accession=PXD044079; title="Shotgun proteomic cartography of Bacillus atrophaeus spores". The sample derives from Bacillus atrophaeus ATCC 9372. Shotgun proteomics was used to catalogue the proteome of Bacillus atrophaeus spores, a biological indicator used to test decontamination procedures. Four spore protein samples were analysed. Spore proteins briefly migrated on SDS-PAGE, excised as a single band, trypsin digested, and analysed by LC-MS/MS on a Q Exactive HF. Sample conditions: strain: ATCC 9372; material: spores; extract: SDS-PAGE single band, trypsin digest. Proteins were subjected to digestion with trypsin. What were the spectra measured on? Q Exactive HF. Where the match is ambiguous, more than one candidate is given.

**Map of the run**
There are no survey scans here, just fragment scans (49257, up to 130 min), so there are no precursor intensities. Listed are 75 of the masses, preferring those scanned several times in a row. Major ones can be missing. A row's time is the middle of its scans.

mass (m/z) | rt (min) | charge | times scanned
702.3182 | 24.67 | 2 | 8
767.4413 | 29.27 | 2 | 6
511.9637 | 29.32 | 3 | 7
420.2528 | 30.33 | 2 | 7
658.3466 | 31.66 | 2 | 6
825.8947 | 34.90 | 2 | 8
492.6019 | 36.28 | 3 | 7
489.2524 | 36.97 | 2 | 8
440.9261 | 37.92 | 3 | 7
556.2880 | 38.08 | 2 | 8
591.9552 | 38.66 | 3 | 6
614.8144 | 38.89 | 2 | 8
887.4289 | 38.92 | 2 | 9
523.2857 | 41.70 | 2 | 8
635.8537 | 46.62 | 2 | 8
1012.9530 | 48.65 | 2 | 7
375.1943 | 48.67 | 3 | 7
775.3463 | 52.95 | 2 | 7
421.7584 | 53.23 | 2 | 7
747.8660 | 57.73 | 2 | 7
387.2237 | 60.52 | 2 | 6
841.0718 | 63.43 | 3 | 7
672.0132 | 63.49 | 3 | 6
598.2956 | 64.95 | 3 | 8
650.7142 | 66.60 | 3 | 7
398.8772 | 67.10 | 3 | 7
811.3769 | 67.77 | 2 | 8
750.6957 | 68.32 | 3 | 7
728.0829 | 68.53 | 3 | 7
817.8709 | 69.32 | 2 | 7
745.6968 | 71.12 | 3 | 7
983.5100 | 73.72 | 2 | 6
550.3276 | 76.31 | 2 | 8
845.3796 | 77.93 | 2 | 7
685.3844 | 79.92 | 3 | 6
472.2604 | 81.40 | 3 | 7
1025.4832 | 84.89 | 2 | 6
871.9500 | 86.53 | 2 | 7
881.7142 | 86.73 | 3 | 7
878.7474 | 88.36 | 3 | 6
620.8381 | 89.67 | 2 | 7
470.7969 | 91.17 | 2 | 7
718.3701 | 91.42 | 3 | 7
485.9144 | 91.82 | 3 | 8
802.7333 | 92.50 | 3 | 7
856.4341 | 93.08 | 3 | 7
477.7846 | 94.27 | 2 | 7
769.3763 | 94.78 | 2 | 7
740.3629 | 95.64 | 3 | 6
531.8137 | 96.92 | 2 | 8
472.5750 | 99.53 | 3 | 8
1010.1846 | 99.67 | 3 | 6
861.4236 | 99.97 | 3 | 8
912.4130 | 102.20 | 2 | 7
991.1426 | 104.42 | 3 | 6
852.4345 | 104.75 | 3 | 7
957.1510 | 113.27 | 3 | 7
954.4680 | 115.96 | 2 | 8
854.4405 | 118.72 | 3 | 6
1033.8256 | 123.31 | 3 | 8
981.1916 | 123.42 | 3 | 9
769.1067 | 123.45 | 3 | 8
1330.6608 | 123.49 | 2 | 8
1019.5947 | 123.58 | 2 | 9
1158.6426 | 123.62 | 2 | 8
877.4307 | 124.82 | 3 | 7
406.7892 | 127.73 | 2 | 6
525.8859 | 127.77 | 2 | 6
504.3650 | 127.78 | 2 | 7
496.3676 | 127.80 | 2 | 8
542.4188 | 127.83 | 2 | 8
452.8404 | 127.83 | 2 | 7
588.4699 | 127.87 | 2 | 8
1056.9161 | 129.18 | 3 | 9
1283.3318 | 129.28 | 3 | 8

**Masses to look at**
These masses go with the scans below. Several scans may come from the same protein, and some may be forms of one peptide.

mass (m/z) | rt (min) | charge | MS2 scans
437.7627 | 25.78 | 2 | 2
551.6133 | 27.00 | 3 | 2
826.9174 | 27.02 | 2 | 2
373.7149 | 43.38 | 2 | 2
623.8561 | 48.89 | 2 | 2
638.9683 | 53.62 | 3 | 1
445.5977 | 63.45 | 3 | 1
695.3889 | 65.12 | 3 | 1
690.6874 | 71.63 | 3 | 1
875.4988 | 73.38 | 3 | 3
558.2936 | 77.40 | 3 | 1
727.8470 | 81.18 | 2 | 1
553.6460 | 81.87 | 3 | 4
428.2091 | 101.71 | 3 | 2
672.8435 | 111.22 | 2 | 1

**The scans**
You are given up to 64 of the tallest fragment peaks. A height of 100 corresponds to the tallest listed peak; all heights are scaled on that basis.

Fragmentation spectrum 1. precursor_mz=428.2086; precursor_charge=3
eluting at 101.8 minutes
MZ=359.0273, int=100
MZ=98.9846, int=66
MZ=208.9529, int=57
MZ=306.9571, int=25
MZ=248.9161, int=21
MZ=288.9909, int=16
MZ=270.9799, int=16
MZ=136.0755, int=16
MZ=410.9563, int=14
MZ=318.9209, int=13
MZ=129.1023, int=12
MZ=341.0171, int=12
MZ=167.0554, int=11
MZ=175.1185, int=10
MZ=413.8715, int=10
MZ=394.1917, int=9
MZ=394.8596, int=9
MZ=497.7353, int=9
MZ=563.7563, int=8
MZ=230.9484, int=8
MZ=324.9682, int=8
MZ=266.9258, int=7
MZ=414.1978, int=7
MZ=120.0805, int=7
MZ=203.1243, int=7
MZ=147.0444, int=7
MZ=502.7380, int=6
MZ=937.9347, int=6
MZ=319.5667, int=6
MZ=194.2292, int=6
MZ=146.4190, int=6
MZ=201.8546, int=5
Fragment matches: nothing assigned
Interpretation: no confident match

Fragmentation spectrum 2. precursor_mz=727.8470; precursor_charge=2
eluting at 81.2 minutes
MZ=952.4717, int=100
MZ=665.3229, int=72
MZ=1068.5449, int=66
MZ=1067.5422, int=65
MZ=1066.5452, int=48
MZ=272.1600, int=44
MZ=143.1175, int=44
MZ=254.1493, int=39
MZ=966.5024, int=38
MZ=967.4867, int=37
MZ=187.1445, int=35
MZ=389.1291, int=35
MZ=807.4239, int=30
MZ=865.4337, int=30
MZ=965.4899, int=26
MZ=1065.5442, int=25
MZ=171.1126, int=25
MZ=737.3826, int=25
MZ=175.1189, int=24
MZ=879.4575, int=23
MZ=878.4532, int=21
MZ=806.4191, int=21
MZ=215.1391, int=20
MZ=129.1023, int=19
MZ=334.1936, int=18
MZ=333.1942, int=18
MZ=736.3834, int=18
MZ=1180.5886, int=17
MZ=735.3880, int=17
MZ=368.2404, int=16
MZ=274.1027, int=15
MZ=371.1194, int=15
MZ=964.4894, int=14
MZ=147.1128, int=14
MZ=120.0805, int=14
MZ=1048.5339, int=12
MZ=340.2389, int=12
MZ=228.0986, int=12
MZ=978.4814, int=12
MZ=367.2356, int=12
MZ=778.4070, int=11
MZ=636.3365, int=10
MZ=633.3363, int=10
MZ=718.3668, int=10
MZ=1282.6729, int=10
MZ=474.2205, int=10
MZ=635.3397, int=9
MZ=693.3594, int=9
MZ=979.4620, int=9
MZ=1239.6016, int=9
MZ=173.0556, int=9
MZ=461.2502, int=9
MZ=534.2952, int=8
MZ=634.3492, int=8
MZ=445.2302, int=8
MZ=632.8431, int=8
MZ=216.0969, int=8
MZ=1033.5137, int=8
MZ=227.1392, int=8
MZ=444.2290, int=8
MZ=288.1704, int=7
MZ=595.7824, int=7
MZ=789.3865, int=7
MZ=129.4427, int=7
Fragment matches:
| m/z | ion |
|---|---|
| 173.0556 | b2 |
| 175.1189 | y1 |
| 274.1027 | b3 |
| 371.1194 | b4-H2O |
| 389.1291 | b4 |
| 665.3229 | y5 |
| 778.4070 | y6 |
| 865.4337 | y7 |
| 952.4717 | y8 |
| 1048.5339 | y9-NH3 |
| 1065.5442 | y9 |
| 1066.5452 | y9 13C |
| 1180.5886 | y10 |
Interpretation: DGTDISSLPYTER with an M+1 precursor
Assignment confidence: high

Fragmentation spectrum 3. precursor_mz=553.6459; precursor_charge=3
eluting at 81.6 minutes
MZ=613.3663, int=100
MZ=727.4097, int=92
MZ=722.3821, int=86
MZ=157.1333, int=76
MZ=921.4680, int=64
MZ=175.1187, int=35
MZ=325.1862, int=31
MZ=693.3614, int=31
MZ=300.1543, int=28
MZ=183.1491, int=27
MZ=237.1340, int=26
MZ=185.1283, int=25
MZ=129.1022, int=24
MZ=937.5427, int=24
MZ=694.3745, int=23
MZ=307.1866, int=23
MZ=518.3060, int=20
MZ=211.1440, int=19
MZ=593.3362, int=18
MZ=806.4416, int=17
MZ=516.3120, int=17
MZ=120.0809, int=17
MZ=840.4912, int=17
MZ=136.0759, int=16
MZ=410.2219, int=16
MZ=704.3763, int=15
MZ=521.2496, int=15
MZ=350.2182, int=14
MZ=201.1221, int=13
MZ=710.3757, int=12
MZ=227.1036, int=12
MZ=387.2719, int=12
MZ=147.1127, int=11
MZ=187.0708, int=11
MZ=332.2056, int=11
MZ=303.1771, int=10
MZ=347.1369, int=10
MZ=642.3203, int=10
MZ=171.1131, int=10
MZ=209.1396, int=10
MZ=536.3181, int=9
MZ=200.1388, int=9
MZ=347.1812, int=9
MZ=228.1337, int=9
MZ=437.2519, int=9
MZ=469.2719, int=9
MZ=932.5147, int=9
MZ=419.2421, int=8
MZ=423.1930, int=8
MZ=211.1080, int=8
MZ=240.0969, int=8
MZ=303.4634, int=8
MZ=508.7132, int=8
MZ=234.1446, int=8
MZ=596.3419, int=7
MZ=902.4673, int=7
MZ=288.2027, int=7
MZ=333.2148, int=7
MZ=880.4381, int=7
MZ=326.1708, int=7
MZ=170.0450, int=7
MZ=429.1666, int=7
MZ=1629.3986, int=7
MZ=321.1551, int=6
Fragment matches:
| m/z | ion |
|---|---|
| 175.1187 | y1 |
| 183.1491 | int. PL-CO |
| 187.0708 | int. GE |
| 200.1388 | int. LN-CO |
| 201.1221 | int. LS |
| 209.1396 | a2 |
| 211.1440 | int. PL |
| 227.1036 | int. EP |
| 228.1337 | int. LN |
| 237.1340 | b2 |
| 288.2027 | y2 |
| 307.1866 | y5++ |
| 325.1862 | int. PLN |
| 326.1708 | int. PEV |
| 332.2056 | b3-H2O |
| 350.2182 | b3 |
| 387.2719 | y3 |
| 410.2219 | b8++ |
| 419.2421 | b4-H2O |
| 437.2519 | b4 |
| 469.2719 | y8++ |
| 516.3120 | y4 |
| 518.3060 | b5-H2O |
| 536.3181 | b5 |
| 593.3362 | b6 |
| 596.3419 | y5-NH3 |
| 613.3663 | y5 |
| 704.3763 | b7-H2O |
| 710.3757 | y6-NH3 |
| 722.3821 | b7 |
| 727.4097 | y6 |
| 840.4912 | y7 |
| 932.5147 | b9 |
| 937.5427 | y8 |
Interpretation: HVLSVGEPLNPEVIR
Assignment confidence: high

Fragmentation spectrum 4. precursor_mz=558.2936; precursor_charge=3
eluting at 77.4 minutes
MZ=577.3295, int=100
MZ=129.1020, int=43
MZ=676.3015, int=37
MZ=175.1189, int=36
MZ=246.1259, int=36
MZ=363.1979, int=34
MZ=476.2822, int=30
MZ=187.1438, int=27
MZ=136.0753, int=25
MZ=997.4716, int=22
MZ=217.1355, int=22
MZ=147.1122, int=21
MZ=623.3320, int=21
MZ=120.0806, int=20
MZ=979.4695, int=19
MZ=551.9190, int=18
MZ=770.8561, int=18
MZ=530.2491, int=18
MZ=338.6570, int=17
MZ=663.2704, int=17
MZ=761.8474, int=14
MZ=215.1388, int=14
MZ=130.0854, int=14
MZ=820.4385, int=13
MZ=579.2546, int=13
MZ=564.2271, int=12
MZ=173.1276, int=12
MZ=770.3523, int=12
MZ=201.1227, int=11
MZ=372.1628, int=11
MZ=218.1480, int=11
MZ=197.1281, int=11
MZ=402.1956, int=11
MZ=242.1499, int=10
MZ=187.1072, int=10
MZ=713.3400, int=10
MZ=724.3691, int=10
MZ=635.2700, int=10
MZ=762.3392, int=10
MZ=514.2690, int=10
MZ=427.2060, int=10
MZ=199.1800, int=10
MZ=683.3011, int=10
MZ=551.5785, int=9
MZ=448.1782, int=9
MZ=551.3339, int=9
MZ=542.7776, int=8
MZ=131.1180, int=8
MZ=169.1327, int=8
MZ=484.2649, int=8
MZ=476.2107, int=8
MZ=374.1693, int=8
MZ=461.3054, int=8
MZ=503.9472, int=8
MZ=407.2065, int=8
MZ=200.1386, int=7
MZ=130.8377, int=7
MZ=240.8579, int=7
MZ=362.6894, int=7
Fragment matches:
| m/z | ion |
|---|---|
| 175.1189 | y1 |
| 246.1259 | a2 |
| 362.6894 | b6++ |
| 363.1979 | y3 |
| 476.2822 | y4 |
| 577.3295 | y5 |
| 623.3320 | b5 |
| 979.4695 | b9-H2O |
| 997.4716 | b9 |
Interpretation: C(+57.02)ILHVTESGVTLTSR
Assignment confidence: high

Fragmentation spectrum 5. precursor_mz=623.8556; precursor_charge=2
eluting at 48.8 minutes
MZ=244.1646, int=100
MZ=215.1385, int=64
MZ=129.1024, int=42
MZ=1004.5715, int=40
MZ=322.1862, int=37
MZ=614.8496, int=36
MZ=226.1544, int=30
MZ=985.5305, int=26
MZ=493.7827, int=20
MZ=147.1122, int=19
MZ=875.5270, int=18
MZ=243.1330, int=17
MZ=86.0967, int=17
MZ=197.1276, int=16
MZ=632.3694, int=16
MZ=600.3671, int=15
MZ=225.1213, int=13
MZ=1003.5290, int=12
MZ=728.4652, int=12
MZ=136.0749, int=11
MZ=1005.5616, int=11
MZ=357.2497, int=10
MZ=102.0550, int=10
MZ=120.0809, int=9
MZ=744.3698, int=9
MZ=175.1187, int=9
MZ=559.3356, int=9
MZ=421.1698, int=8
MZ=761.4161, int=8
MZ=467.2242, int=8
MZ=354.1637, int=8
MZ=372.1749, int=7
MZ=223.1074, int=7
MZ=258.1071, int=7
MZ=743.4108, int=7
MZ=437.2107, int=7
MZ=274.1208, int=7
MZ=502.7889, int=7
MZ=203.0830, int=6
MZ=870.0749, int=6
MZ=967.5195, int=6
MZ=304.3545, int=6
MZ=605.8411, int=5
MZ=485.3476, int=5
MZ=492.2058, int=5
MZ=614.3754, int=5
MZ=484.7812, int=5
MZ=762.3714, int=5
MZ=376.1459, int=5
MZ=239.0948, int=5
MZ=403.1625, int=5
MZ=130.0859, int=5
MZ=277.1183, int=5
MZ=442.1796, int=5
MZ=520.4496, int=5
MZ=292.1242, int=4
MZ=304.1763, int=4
Fragment matches:
| m/z | ion |
|---|---|
| 86.0967 | imm(L/I) |
| 102.0550 | a1 |
| 120.0809 | imm(F) |
| 129.1024 | y1-H2O |
| 130.0859 | y1-NH3 |
| 147.1122 | y1 |
| 215.1385 | a2 |
| 225.1213 | b2-H2O |
| 226.1544 | y2-H2O |
| 243.1330 | b2 |
| 244.1646 | y2 |
| 277.1183 | int. EF |
| 354.1637 | b3-H2O |
| 357.2497 | y3 |
| 372.1749 | b3 |
| 485.3476 | y4 |
| 493.7827 | y8-H2O++ |
| 502.7889 | y8++ |
| 559.3356 | y9++ |
| 600.3671 | y5 |
| 614.8496 | p-H2O++ |
| 728.4652 | y6 |
| 762.3714 | b6 |
| 875.5270 | y7 |
| 985.5305 | b8-H2O |
| 1003.5290 | b8 |
| 1004.5715 | y8 |
Interpretation: EIEFKDKLPK
Assignment confidence: high

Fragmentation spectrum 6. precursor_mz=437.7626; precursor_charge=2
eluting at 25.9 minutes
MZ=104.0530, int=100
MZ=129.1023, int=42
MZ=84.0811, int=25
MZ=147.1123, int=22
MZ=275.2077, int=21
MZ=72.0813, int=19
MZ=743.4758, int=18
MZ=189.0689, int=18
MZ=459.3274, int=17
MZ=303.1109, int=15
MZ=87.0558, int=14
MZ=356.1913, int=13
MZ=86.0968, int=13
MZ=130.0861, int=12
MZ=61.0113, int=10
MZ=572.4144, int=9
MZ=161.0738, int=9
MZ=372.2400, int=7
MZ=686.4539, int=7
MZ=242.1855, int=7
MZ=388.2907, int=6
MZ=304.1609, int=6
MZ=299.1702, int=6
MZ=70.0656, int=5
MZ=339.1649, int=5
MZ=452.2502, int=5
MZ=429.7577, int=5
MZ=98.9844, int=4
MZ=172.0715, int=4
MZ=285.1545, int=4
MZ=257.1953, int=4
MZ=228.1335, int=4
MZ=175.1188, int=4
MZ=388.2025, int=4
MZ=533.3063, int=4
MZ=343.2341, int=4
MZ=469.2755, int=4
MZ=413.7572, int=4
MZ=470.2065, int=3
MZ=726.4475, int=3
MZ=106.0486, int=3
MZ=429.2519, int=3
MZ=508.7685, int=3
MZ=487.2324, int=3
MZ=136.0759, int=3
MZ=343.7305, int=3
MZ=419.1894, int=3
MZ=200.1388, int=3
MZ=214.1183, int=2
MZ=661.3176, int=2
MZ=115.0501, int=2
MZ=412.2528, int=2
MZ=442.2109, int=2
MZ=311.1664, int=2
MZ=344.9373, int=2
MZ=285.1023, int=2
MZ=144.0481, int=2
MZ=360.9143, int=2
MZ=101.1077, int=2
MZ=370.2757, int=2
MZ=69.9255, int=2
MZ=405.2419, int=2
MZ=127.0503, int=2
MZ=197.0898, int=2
Fragment matches:
| m/z | ion |
|---|---|
| 84.0811 | imm(K-NH3) |
| 86.0968 | imm(L/I) |
| 87.0558 | imm(N) |
| 101.1077 | imm(K) |
| 104.0530 | imm(M) |
| 129.1023 | y1-H2O |
| 130.0861 | y1-NH3 |
| 147.1123 | y1 |
| 161.0738 | a2 |
| 172.0715 | int. GN |
| 189.0689 | b2 |
| 200.1388 | int. NL-CO |
| 228.1335 | int. NL |
| 242.1855 | int. IK |
| 257.1953 | y2-H2O |
| 275.2077 | y2 |
| 285.1023 | b3-H2O |
| 285.1545 | int. GNL |
| 299.1702 | int. NLA |
| 303.1109 | b3 |
| 343.7305 | y6++ |
| 356.1913 | b7-NH3++ |
| 372.2400 | y7++ |
| 388.2907 | y3 |
| 412.2528 | int. NLAI |
| 429.2519 | p-NH3++ |
| 459.3274 | y4 |
| 470.2065 | b5-NH3 |
| 487.2324 | b5 |
| 572.4144 | y5 |
| 686.4539 | y6 |
| 726.4475 | y7-NH3 |
| 743.4758 | y7 |
Interpretation: MGNLAIKK
Assignment confidence: high

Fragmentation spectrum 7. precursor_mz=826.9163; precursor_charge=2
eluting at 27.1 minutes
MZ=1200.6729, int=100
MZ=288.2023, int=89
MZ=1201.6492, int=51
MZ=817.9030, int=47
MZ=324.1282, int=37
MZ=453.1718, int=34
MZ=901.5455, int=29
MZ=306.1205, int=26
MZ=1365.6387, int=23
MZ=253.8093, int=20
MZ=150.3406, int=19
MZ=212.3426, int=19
Fragment matches:
| m/z | ion |
|---|---|
| 288.2023 | y2 |
| 306.1205 | b3-H2O |
| 324.1282 | b3 |
| 453.1718 | b4 |
| 817.9030 | p-H2O++ |
| 901.5455 | y7 |
| 1200.6729 | y10 |
| 1365.6387 | b12 |
Interpretation: EGHEPSDKLKEDIR
Assignment confidence: fairly high

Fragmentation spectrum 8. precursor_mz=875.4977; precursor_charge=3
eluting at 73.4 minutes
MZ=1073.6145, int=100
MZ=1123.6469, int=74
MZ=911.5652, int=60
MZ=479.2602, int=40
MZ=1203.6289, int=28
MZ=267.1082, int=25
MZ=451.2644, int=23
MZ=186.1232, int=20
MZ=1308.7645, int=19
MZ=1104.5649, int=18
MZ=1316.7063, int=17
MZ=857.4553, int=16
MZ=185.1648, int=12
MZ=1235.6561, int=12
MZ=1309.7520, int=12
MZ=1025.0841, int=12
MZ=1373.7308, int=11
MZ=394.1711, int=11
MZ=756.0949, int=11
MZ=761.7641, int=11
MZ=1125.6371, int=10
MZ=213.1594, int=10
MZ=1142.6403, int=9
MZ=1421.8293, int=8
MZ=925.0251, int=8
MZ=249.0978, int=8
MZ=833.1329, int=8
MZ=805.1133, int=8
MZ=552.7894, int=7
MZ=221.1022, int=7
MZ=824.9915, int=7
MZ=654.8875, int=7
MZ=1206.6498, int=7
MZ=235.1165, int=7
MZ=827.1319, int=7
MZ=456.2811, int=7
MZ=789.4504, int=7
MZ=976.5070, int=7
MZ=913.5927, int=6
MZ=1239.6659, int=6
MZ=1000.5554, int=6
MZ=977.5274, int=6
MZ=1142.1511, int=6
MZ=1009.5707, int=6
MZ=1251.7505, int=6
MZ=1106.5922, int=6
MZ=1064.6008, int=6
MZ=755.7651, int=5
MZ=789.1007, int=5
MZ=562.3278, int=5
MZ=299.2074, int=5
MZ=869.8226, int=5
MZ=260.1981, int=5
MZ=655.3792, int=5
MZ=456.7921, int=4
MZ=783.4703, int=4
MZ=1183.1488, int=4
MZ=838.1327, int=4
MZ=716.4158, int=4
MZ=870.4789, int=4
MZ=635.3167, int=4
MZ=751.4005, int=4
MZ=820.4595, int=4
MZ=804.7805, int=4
Fragment matches:
| m/z | ion |
|---|---|
| 185.1648 | a2 |
| 186.1232 | int. GK |
| 213.1594 | b2 |
| 235.1165 | int. HP |
| 249.0978 | int. EH-H2O |
| 260.1981 | y2 |
| 267.1082 | int. EH |
| 299.2074 | int. IGK |
| 451.2644 | a4 |
| 456.2811 | y8++ |
| 479.2602 | b4 |
| 552.7894 | b11++ |
| 562.3278 | y10++ |
| 654.8875 | y12++ |
| 761.7641 | y22+++ |
| 804.7805 | y23+++ |
| 805.1133 | y23+++ 13C |
| 824.9915 | y16++ |
| 857.4553 | b17++ |
| 869.8226 | p-NH3+++ |
| 911.5652 | y8 |
| 925.0251 | y18++ |
| 976.5070 | b9 |
| 1009.5707 | y9-NH3 |
| 1025.0841 | y20++ |
| 1064.6008 | y21-H2O++ |
| 1073.6145 | y21++ |
| 1104.5649 | b11 |
| 1123.6469 | y10 |
| 1142.1511 | y22++ |
| 1183.1488 | b23++ |
| 1203.6289 | b12 |
| 1206.6498 | y23++ |
| 1239.6659 | b24++ |
| 1251.7505 | y11 |
| 1308.7645 | y12 |
| 1316.7063 | b13 |
| 1373.7308 | b14 |
| 1421.8293 | y13 |
Interpretation: LVEHPSIAEAGVIGKPDPVRGEIIK
Assignment confidence: high

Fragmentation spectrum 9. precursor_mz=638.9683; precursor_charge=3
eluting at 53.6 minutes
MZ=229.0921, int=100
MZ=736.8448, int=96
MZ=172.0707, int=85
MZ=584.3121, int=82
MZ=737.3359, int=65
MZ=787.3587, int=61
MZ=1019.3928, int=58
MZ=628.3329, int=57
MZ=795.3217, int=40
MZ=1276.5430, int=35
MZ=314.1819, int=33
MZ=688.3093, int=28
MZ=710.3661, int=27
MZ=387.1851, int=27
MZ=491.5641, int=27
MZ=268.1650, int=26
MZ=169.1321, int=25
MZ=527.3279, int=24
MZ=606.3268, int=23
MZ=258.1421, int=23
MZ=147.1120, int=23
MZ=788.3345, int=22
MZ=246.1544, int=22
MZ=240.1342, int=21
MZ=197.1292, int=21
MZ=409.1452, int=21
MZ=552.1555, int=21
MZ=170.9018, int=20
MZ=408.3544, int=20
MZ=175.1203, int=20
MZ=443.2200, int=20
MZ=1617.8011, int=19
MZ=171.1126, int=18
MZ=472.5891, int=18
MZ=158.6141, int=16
Fragment matches:
| m/z | ion |
|---|---|
| 147.1120 | y1 |
| 169.1321 | int. PV-CO |
| 171.1126 | int. GI |
| 172.0707 | b2 |
| 197.1292 | int. PV |
| 229.0921 | b3 |
| 258.1421 | y2-H2O |
| 268.1650 | int. PVA |
| 387.1851 | y3-H2O |
| 443.2200 | b5 |
| 688.3093 | y13++ |
| 787.3587 | y15++ |
| 795.3217 | y7 |
| 1276.5430 | y12 |
Interpretation: NGGITPVASVSHGMSDEEK
Assignment confidence: high

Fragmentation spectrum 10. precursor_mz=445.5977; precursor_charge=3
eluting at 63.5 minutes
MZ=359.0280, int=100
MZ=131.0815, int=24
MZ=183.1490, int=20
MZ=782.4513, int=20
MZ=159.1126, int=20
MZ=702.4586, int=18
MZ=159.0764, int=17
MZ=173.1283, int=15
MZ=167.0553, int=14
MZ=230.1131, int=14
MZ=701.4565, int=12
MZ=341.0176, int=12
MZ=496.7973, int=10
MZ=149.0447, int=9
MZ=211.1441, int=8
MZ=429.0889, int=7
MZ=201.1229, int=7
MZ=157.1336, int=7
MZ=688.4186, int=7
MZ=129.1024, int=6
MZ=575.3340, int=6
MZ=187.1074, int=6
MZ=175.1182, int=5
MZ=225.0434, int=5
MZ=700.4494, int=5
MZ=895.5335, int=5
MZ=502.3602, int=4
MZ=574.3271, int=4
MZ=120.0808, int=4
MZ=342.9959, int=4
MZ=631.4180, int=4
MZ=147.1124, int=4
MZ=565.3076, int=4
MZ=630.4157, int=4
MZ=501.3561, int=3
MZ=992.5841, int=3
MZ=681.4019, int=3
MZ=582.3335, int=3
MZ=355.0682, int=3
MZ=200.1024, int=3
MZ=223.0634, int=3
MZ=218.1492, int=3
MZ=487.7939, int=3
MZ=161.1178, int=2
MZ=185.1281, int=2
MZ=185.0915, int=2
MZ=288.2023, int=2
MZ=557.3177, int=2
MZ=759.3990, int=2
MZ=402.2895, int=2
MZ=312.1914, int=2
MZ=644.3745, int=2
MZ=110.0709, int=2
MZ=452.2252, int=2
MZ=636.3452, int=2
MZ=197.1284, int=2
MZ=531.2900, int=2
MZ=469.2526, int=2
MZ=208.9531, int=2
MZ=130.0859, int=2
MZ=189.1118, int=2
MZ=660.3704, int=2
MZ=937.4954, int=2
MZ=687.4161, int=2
Fragment matches:
| m/z | ion |
|---|---|
| 110.0709 | imm(H) |
| 129.1024 | y1-H2O |
| 130.0859 | y1-NH3 |
| 131.0815 | a2 |
| 147.1124 | y1 |
| 159.0764 | b2 |
| 201.1229 | y2-NH3 |
| 218.1492 | y2 |
| 230.1131 | b3 |
| 312.1914 | int. PIT |
| 452.2252 | int. TVNH |
| 487.7939 | y9-H2O++ |
| 496.7973 | y9++ |
| 565.3076 | y5-NH3 |
| 582.3335 | y5 |
| 681.4019 | y6 |
| 782.4513 | y7 |
| 895.5335 | y8 |
| 992.5841 | y9 |
Interpretation: SAALPITVNHLAK
Assignment confidence: high

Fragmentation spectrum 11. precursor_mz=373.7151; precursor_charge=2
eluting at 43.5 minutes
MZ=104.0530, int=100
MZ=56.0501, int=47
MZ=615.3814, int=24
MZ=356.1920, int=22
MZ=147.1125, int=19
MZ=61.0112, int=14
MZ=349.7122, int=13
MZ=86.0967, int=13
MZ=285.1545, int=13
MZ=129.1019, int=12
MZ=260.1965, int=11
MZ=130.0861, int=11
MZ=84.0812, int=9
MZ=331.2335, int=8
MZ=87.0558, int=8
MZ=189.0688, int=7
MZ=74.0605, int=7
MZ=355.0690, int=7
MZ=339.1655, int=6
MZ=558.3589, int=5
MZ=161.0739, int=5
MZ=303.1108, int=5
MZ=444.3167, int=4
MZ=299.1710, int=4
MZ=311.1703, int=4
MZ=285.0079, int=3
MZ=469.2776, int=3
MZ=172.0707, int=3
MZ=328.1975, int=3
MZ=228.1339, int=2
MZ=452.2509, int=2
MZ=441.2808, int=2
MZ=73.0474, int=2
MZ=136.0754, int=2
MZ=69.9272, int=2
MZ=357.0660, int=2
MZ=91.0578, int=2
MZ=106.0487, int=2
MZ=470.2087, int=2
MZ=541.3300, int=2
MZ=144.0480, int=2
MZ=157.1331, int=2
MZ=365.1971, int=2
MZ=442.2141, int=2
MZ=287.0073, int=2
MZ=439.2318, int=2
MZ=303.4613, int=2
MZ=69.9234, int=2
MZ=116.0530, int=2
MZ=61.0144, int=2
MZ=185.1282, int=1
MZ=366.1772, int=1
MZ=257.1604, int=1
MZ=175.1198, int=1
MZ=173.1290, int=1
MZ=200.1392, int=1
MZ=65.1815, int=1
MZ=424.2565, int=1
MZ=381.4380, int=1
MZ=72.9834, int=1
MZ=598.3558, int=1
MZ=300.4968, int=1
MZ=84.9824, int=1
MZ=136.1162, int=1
Against scan 6, this peptide measures about 128.10 Da lighter. Shared peaks include that scan's b2, b3 and y1. Moved by the same mass: scan 6's y3 to 260.1965 (y2 here), y4 to 331.2335 (y3 here), y5 to 444.3167 (y4 here), y6 to 558.3589 (y5 here), y7 to 615.3814 (y6 here).
Fragment matches:
| m/z | ion |
|---|---|
| 84.0812 | imm(K-NH3) |
| 86.0967 | imm(L/I) |
| 87.0558 | imm(N) |
| 104.0530 | imm(M) |
| 129.1019 | y1-H2O |
| 130.0861 | y1-NH3 |
| 147.1125 | y1 |
| 157.1331 | int. LA-CO |
| 161.0739 | a2 |
| 172.0707 | int. GN |
| 185.1282 | int. LA |
| 189.0688 | b2 |
| 200.1392 | int. NL-CO |
| 228.1339 | int. NL |
| 260.1965 | y2 |
| 285.1545 | int. GNL |
| 299.1710 | int. NLA |
| 303.1108 | b3 |
| 331.2335 | y3 |
| 356.1920 | int. GNLA |
| 365.1971 | p-NH3++ |
| 444.3167 | y4 |
| 470.2087 | b5-NH3 |
| 541.3300 | y5-NH3 |
| 558.3589 | y5 |
| 598.3558 | y6-NH3 |
| 615.3814 | y6 |
Interpretation: MGNLAIK
Assignment confidence: high

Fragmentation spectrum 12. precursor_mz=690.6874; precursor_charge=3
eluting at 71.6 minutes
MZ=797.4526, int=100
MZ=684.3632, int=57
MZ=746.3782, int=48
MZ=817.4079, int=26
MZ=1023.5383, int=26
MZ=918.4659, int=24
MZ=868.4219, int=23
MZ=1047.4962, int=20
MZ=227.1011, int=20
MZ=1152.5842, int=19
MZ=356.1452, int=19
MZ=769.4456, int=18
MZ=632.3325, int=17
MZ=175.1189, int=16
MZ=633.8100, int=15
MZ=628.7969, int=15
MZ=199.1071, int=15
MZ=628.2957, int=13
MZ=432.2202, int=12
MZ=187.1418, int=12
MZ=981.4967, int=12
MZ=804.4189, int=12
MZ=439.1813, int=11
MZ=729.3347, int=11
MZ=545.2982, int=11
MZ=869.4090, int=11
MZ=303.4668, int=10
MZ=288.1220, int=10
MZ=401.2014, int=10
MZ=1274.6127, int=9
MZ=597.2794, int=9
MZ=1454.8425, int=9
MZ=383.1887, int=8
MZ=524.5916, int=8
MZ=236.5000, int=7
Fragment matches:
| m/z | ion |
|---|---|
| 175.1189 | y1 |
| 199.1071 | int. PE-CO |
| 227.1011 | int. PE |
| 356.1452 | int. PEE |
| 432.2202 | y3 |
| 545.2982 | y4 |
| 628.2957 | y11-H2O++ |
| 628.7969 | y11-NH3++ |
| 632.3325 | y5 |
| 684.3632 | b6 |
| 729.3347 | y6-NH3 |
| 746.3782 | y6 |
| 797.4526 | b7 |
| 817.4079 | y7 |
| 918.4659 | y8 |
| 1023.5383 | b9 |
| 1047.4962 | y9 |
| 1152.5842 | b10 |
Interpretation: LLDRGEIPEETANSLQER
Assignment confidence: high

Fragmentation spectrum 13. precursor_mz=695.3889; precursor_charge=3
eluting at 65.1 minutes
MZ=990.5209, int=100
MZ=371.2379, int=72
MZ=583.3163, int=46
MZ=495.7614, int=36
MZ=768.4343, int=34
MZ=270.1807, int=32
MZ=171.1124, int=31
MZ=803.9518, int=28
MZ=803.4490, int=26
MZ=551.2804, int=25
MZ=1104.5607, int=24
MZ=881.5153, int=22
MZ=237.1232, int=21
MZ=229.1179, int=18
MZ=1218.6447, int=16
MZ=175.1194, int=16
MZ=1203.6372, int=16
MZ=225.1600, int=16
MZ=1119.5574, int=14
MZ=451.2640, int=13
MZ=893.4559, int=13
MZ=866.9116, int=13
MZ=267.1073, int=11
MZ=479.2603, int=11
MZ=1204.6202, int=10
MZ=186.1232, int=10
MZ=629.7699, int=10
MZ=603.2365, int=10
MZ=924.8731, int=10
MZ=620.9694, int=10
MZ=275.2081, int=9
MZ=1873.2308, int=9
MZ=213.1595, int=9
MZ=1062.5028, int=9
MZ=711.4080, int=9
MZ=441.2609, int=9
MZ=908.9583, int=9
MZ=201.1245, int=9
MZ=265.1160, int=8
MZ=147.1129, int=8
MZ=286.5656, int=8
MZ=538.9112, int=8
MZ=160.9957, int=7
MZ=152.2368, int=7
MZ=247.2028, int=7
Compared with scan 8, the neutral mass is about 540.33 Da lighter. Recurring here: that scan's b2, b4, b11 and b12. Moved by the same mass, divided by the ion's charge: scan 8's y8 to 371.2379 (y3 here), y8++ to 186.1232 (y3++ here), y10 to 583.3163 (y5 here), y11 to 711.4080 (y6 here), y12 to 768.4343 (y7 here).
Fragment matches:
| m/z | ion |
|---|---|
| 175.1194 | y1 |
| 186.1232 | y3++ |
| 213.1595 | b2 |
| 270.1807 | int. GVI |
| 371.2379 | y3 |
| 441.2609 | y8++ |
| 451.2640 | a4 |
| 479.2603 | b4 |
| 583.3163 | y5 |
| 711.4080 | y6 |
| 768.4343 | y7 |
| 803.4490 | y16++ |
| 803.9518 | y16++ 13C |
| 881.5153 | y8 |
| 1104.5607 | b11 |
| 1203.6372 | b12 |
Interpretation: LVEHPSIAEAGVIGKPDPVR
Assignment confidence: fairly high

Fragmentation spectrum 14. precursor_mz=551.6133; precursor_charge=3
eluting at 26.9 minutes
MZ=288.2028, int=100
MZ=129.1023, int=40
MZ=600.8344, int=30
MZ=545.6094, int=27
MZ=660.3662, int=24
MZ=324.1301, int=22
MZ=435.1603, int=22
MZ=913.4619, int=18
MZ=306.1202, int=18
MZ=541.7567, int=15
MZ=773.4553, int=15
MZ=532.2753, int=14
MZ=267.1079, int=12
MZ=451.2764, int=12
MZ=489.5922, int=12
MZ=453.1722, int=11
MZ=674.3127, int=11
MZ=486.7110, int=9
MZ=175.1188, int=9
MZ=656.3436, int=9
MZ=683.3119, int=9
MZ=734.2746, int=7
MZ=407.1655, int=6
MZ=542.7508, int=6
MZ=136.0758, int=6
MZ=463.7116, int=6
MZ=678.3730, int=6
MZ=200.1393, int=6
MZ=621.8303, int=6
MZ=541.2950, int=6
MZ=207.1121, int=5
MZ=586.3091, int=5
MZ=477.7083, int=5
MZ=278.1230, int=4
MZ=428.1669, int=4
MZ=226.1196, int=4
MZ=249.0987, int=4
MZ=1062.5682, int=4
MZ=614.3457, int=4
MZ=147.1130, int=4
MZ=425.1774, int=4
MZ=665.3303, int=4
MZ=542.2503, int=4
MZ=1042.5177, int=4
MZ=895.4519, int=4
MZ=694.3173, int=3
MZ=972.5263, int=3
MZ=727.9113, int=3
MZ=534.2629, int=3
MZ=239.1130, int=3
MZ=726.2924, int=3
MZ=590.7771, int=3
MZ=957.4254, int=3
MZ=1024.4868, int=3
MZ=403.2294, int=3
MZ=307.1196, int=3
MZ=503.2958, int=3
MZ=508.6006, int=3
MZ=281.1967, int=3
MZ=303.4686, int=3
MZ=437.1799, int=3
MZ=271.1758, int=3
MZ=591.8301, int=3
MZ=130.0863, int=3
The same neutral mass as scan 7, in a different charge state and at about the same time. The peaks in common include that scan's b3, b4 and y2.
Fragment matches:
| m/z | ion |
|---|---|
| 175.1188 | y1 |
| 239.1130 | int. HE-CO |
| 249.0987 | int. HE-H2O |
| 267.1079 | int. HE |
| 271.1758 | y2-NH3 |
| 288.2028 | y2 |
| 306.1202 | b3-H2O |
| 324.1301 | b3 |
| 403.2294 | y3 |
| 425.1774 | a4 |
| 435.1603 | b4-H2O |
| 451.2764 | y7++ |
| 453.1722 | b4 |
| 489.5922 | y12+++ |
| 508.6006 | y13+++ |
| 532.2753 | y4 |
| 541.2950 | int. PSDKL |
| 545.6094 | p-H2O+++ |
| 591.8301 | y10-H2O++ |
| 600.8344 | y10++ |
| 656.3436 | y11-H2O++ |
| 660.3662 | y5 |
| 674.3127 | b12-H2O++ |
| 683.3119 | b12++ |
| 734.2746 | b7-H2O |
| 773.4553 | y6 |
Interpretation: EGHEPSDKLKEDIR
Assignment confidence: high

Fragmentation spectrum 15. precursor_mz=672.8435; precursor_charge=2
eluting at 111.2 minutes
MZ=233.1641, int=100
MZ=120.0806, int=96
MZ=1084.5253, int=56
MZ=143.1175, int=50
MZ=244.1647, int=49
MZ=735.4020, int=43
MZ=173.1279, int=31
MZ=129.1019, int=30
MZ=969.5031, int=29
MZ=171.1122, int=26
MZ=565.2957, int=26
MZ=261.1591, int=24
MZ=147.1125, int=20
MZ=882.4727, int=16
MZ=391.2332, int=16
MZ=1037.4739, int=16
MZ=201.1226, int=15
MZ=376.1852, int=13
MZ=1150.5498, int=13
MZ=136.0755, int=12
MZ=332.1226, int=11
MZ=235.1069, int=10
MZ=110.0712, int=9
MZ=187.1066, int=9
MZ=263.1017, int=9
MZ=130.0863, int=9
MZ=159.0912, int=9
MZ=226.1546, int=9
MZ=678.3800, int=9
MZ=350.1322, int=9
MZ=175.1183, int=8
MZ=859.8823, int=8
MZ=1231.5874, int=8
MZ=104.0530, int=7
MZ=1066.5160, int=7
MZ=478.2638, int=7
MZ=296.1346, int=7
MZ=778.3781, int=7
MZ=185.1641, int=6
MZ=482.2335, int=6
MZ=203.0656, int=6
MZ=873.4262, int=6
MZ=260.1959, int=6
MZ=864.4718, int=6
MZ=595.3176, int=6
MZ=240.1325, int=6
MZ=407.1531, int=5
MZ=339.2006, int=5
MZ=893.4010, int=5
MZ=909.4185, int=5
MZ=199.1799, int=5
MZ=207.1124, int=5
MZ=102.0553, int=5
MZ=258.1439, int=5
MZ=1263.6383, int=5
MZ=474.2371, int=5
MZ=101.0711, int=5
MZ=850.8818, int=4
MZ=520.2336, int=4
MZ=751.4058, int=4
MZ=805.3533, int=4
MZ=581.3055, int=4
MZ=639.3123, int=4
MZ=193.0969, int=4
Fragment matches:
| m/z | ion |
|---|---|
| 120.0806 | imm(F) |
| 129.1019 | y1-H2O |
| 130.0863 | y1-NH3 |
| 147.1125 | y1 |
| 173.1279 | int. IS-CO |
| 201.1226 | int. IS |
| 203.0656 | int. DS |
| 207.1124 | int. SF-CO |
| 226.1546 | y2-H2O |
| 233.1641 | a2 |
| 235.1069 | int. SF |
| 240.1325 | int. GIS-H2O |
| 244.1647 | y2 |
| 258.1439 | int. GIS |
| 261.1591 | b2 |
| 263.1017 | int. FD |
| 332.1226 | int. FDS-H2O |
| 350.1322 | int. FDS |
| 376.1852 | b3 |
| 391.2332 | y3 |
| 407.1531 | int. DSFG |
| 478.2638 | y4 |
| 565.2957 | y5 |
| 678.3800 | y6 |
| 735.4020 | y7 |
| 882.4727 | y8 |
| 969.5031 | y9 |
| 1066.5160 | y10-H2O |
| 1084.5253 | y10 |
| 1231.5874 | y11 |
Interpretation: LFDSFGISSFPK
Assignment confidence: high
Another precursor seems to contribute: GIVSVASHIIGSDMQQMIK/3 at m/z 672.02, with b2 171.1122, y2 260.1959, b8 751.4058, y9 1037.4739, y10 1150.5498, y11 1263.6383

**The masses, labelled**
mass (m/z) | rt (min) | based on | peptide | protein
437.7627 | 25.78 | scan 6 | MGNLAIKK | acetate--CoA ligase (A0ABM5M020)
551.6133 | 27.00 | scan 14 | EGHEPSDKLKEDIR | acetate--CoA ligase (A0ABM5M020)
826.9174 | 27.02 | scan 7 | EGHEPSDKLKEDIR | acetate--CoA ligase (A0ABM5M020)
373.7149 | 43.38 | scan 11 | MGNLAIK | acetate--CoA ligase (A0ABM5M020)
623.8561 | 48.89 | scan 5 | EIEFKDKLPK | acetate--CoA ligase (A0ABM5M020)
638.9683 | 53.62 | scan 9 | NGGITPVASVSHGMSDEEK | ligD
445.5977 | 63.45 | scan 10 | SAALPITVNHLAK | ligD
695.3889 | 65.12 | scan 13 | LVEHPSIAEAGVIGKPDPVR | acetate--CoA ligase (A0ABM5M020)
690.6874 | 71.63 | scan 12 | LLDRGEIPEETANSLQER | Na+/H+ antiporter (A0ABM5M1C2)
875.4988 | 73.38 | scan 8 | LVEHPSIAEAGVIGKPDPVRGEIIK | acetate--CoA ligase (A0ABM5M020)
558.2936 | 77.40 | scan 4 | C(+57.02)ILHVTESGVTLTSR | ligD
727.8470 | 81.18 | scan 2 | DGTDISSLPYTER with an M+1 precursor | ligD
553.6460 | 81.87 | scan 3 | HVLSVGEPLNPEVIR | acetate--CoA ligase (A0ABM5M020)
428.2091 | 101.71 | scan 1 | no label | -
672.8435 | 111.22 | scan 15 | LFDSFGISSFPK | ligD

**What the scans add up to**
- Scans 2, 4, 9, 10 and 15: 5 peptides of DNA ligase (ATP) (ligD, A0ABM5LVD2). These scans cover residues 26-40, 121-133, 143-155, 230-248 and 457-468 of its 607 residues.
- Scans 3, 5, 6, 7, 8, 11, 13 and 14: 7 peptides of acetate--CoA ligase (BATR1942_12650, A0ABM5M020). These scans cover residues 328-342, 403-410, 476-500, 507-520 and 535-544 of its 572 residues.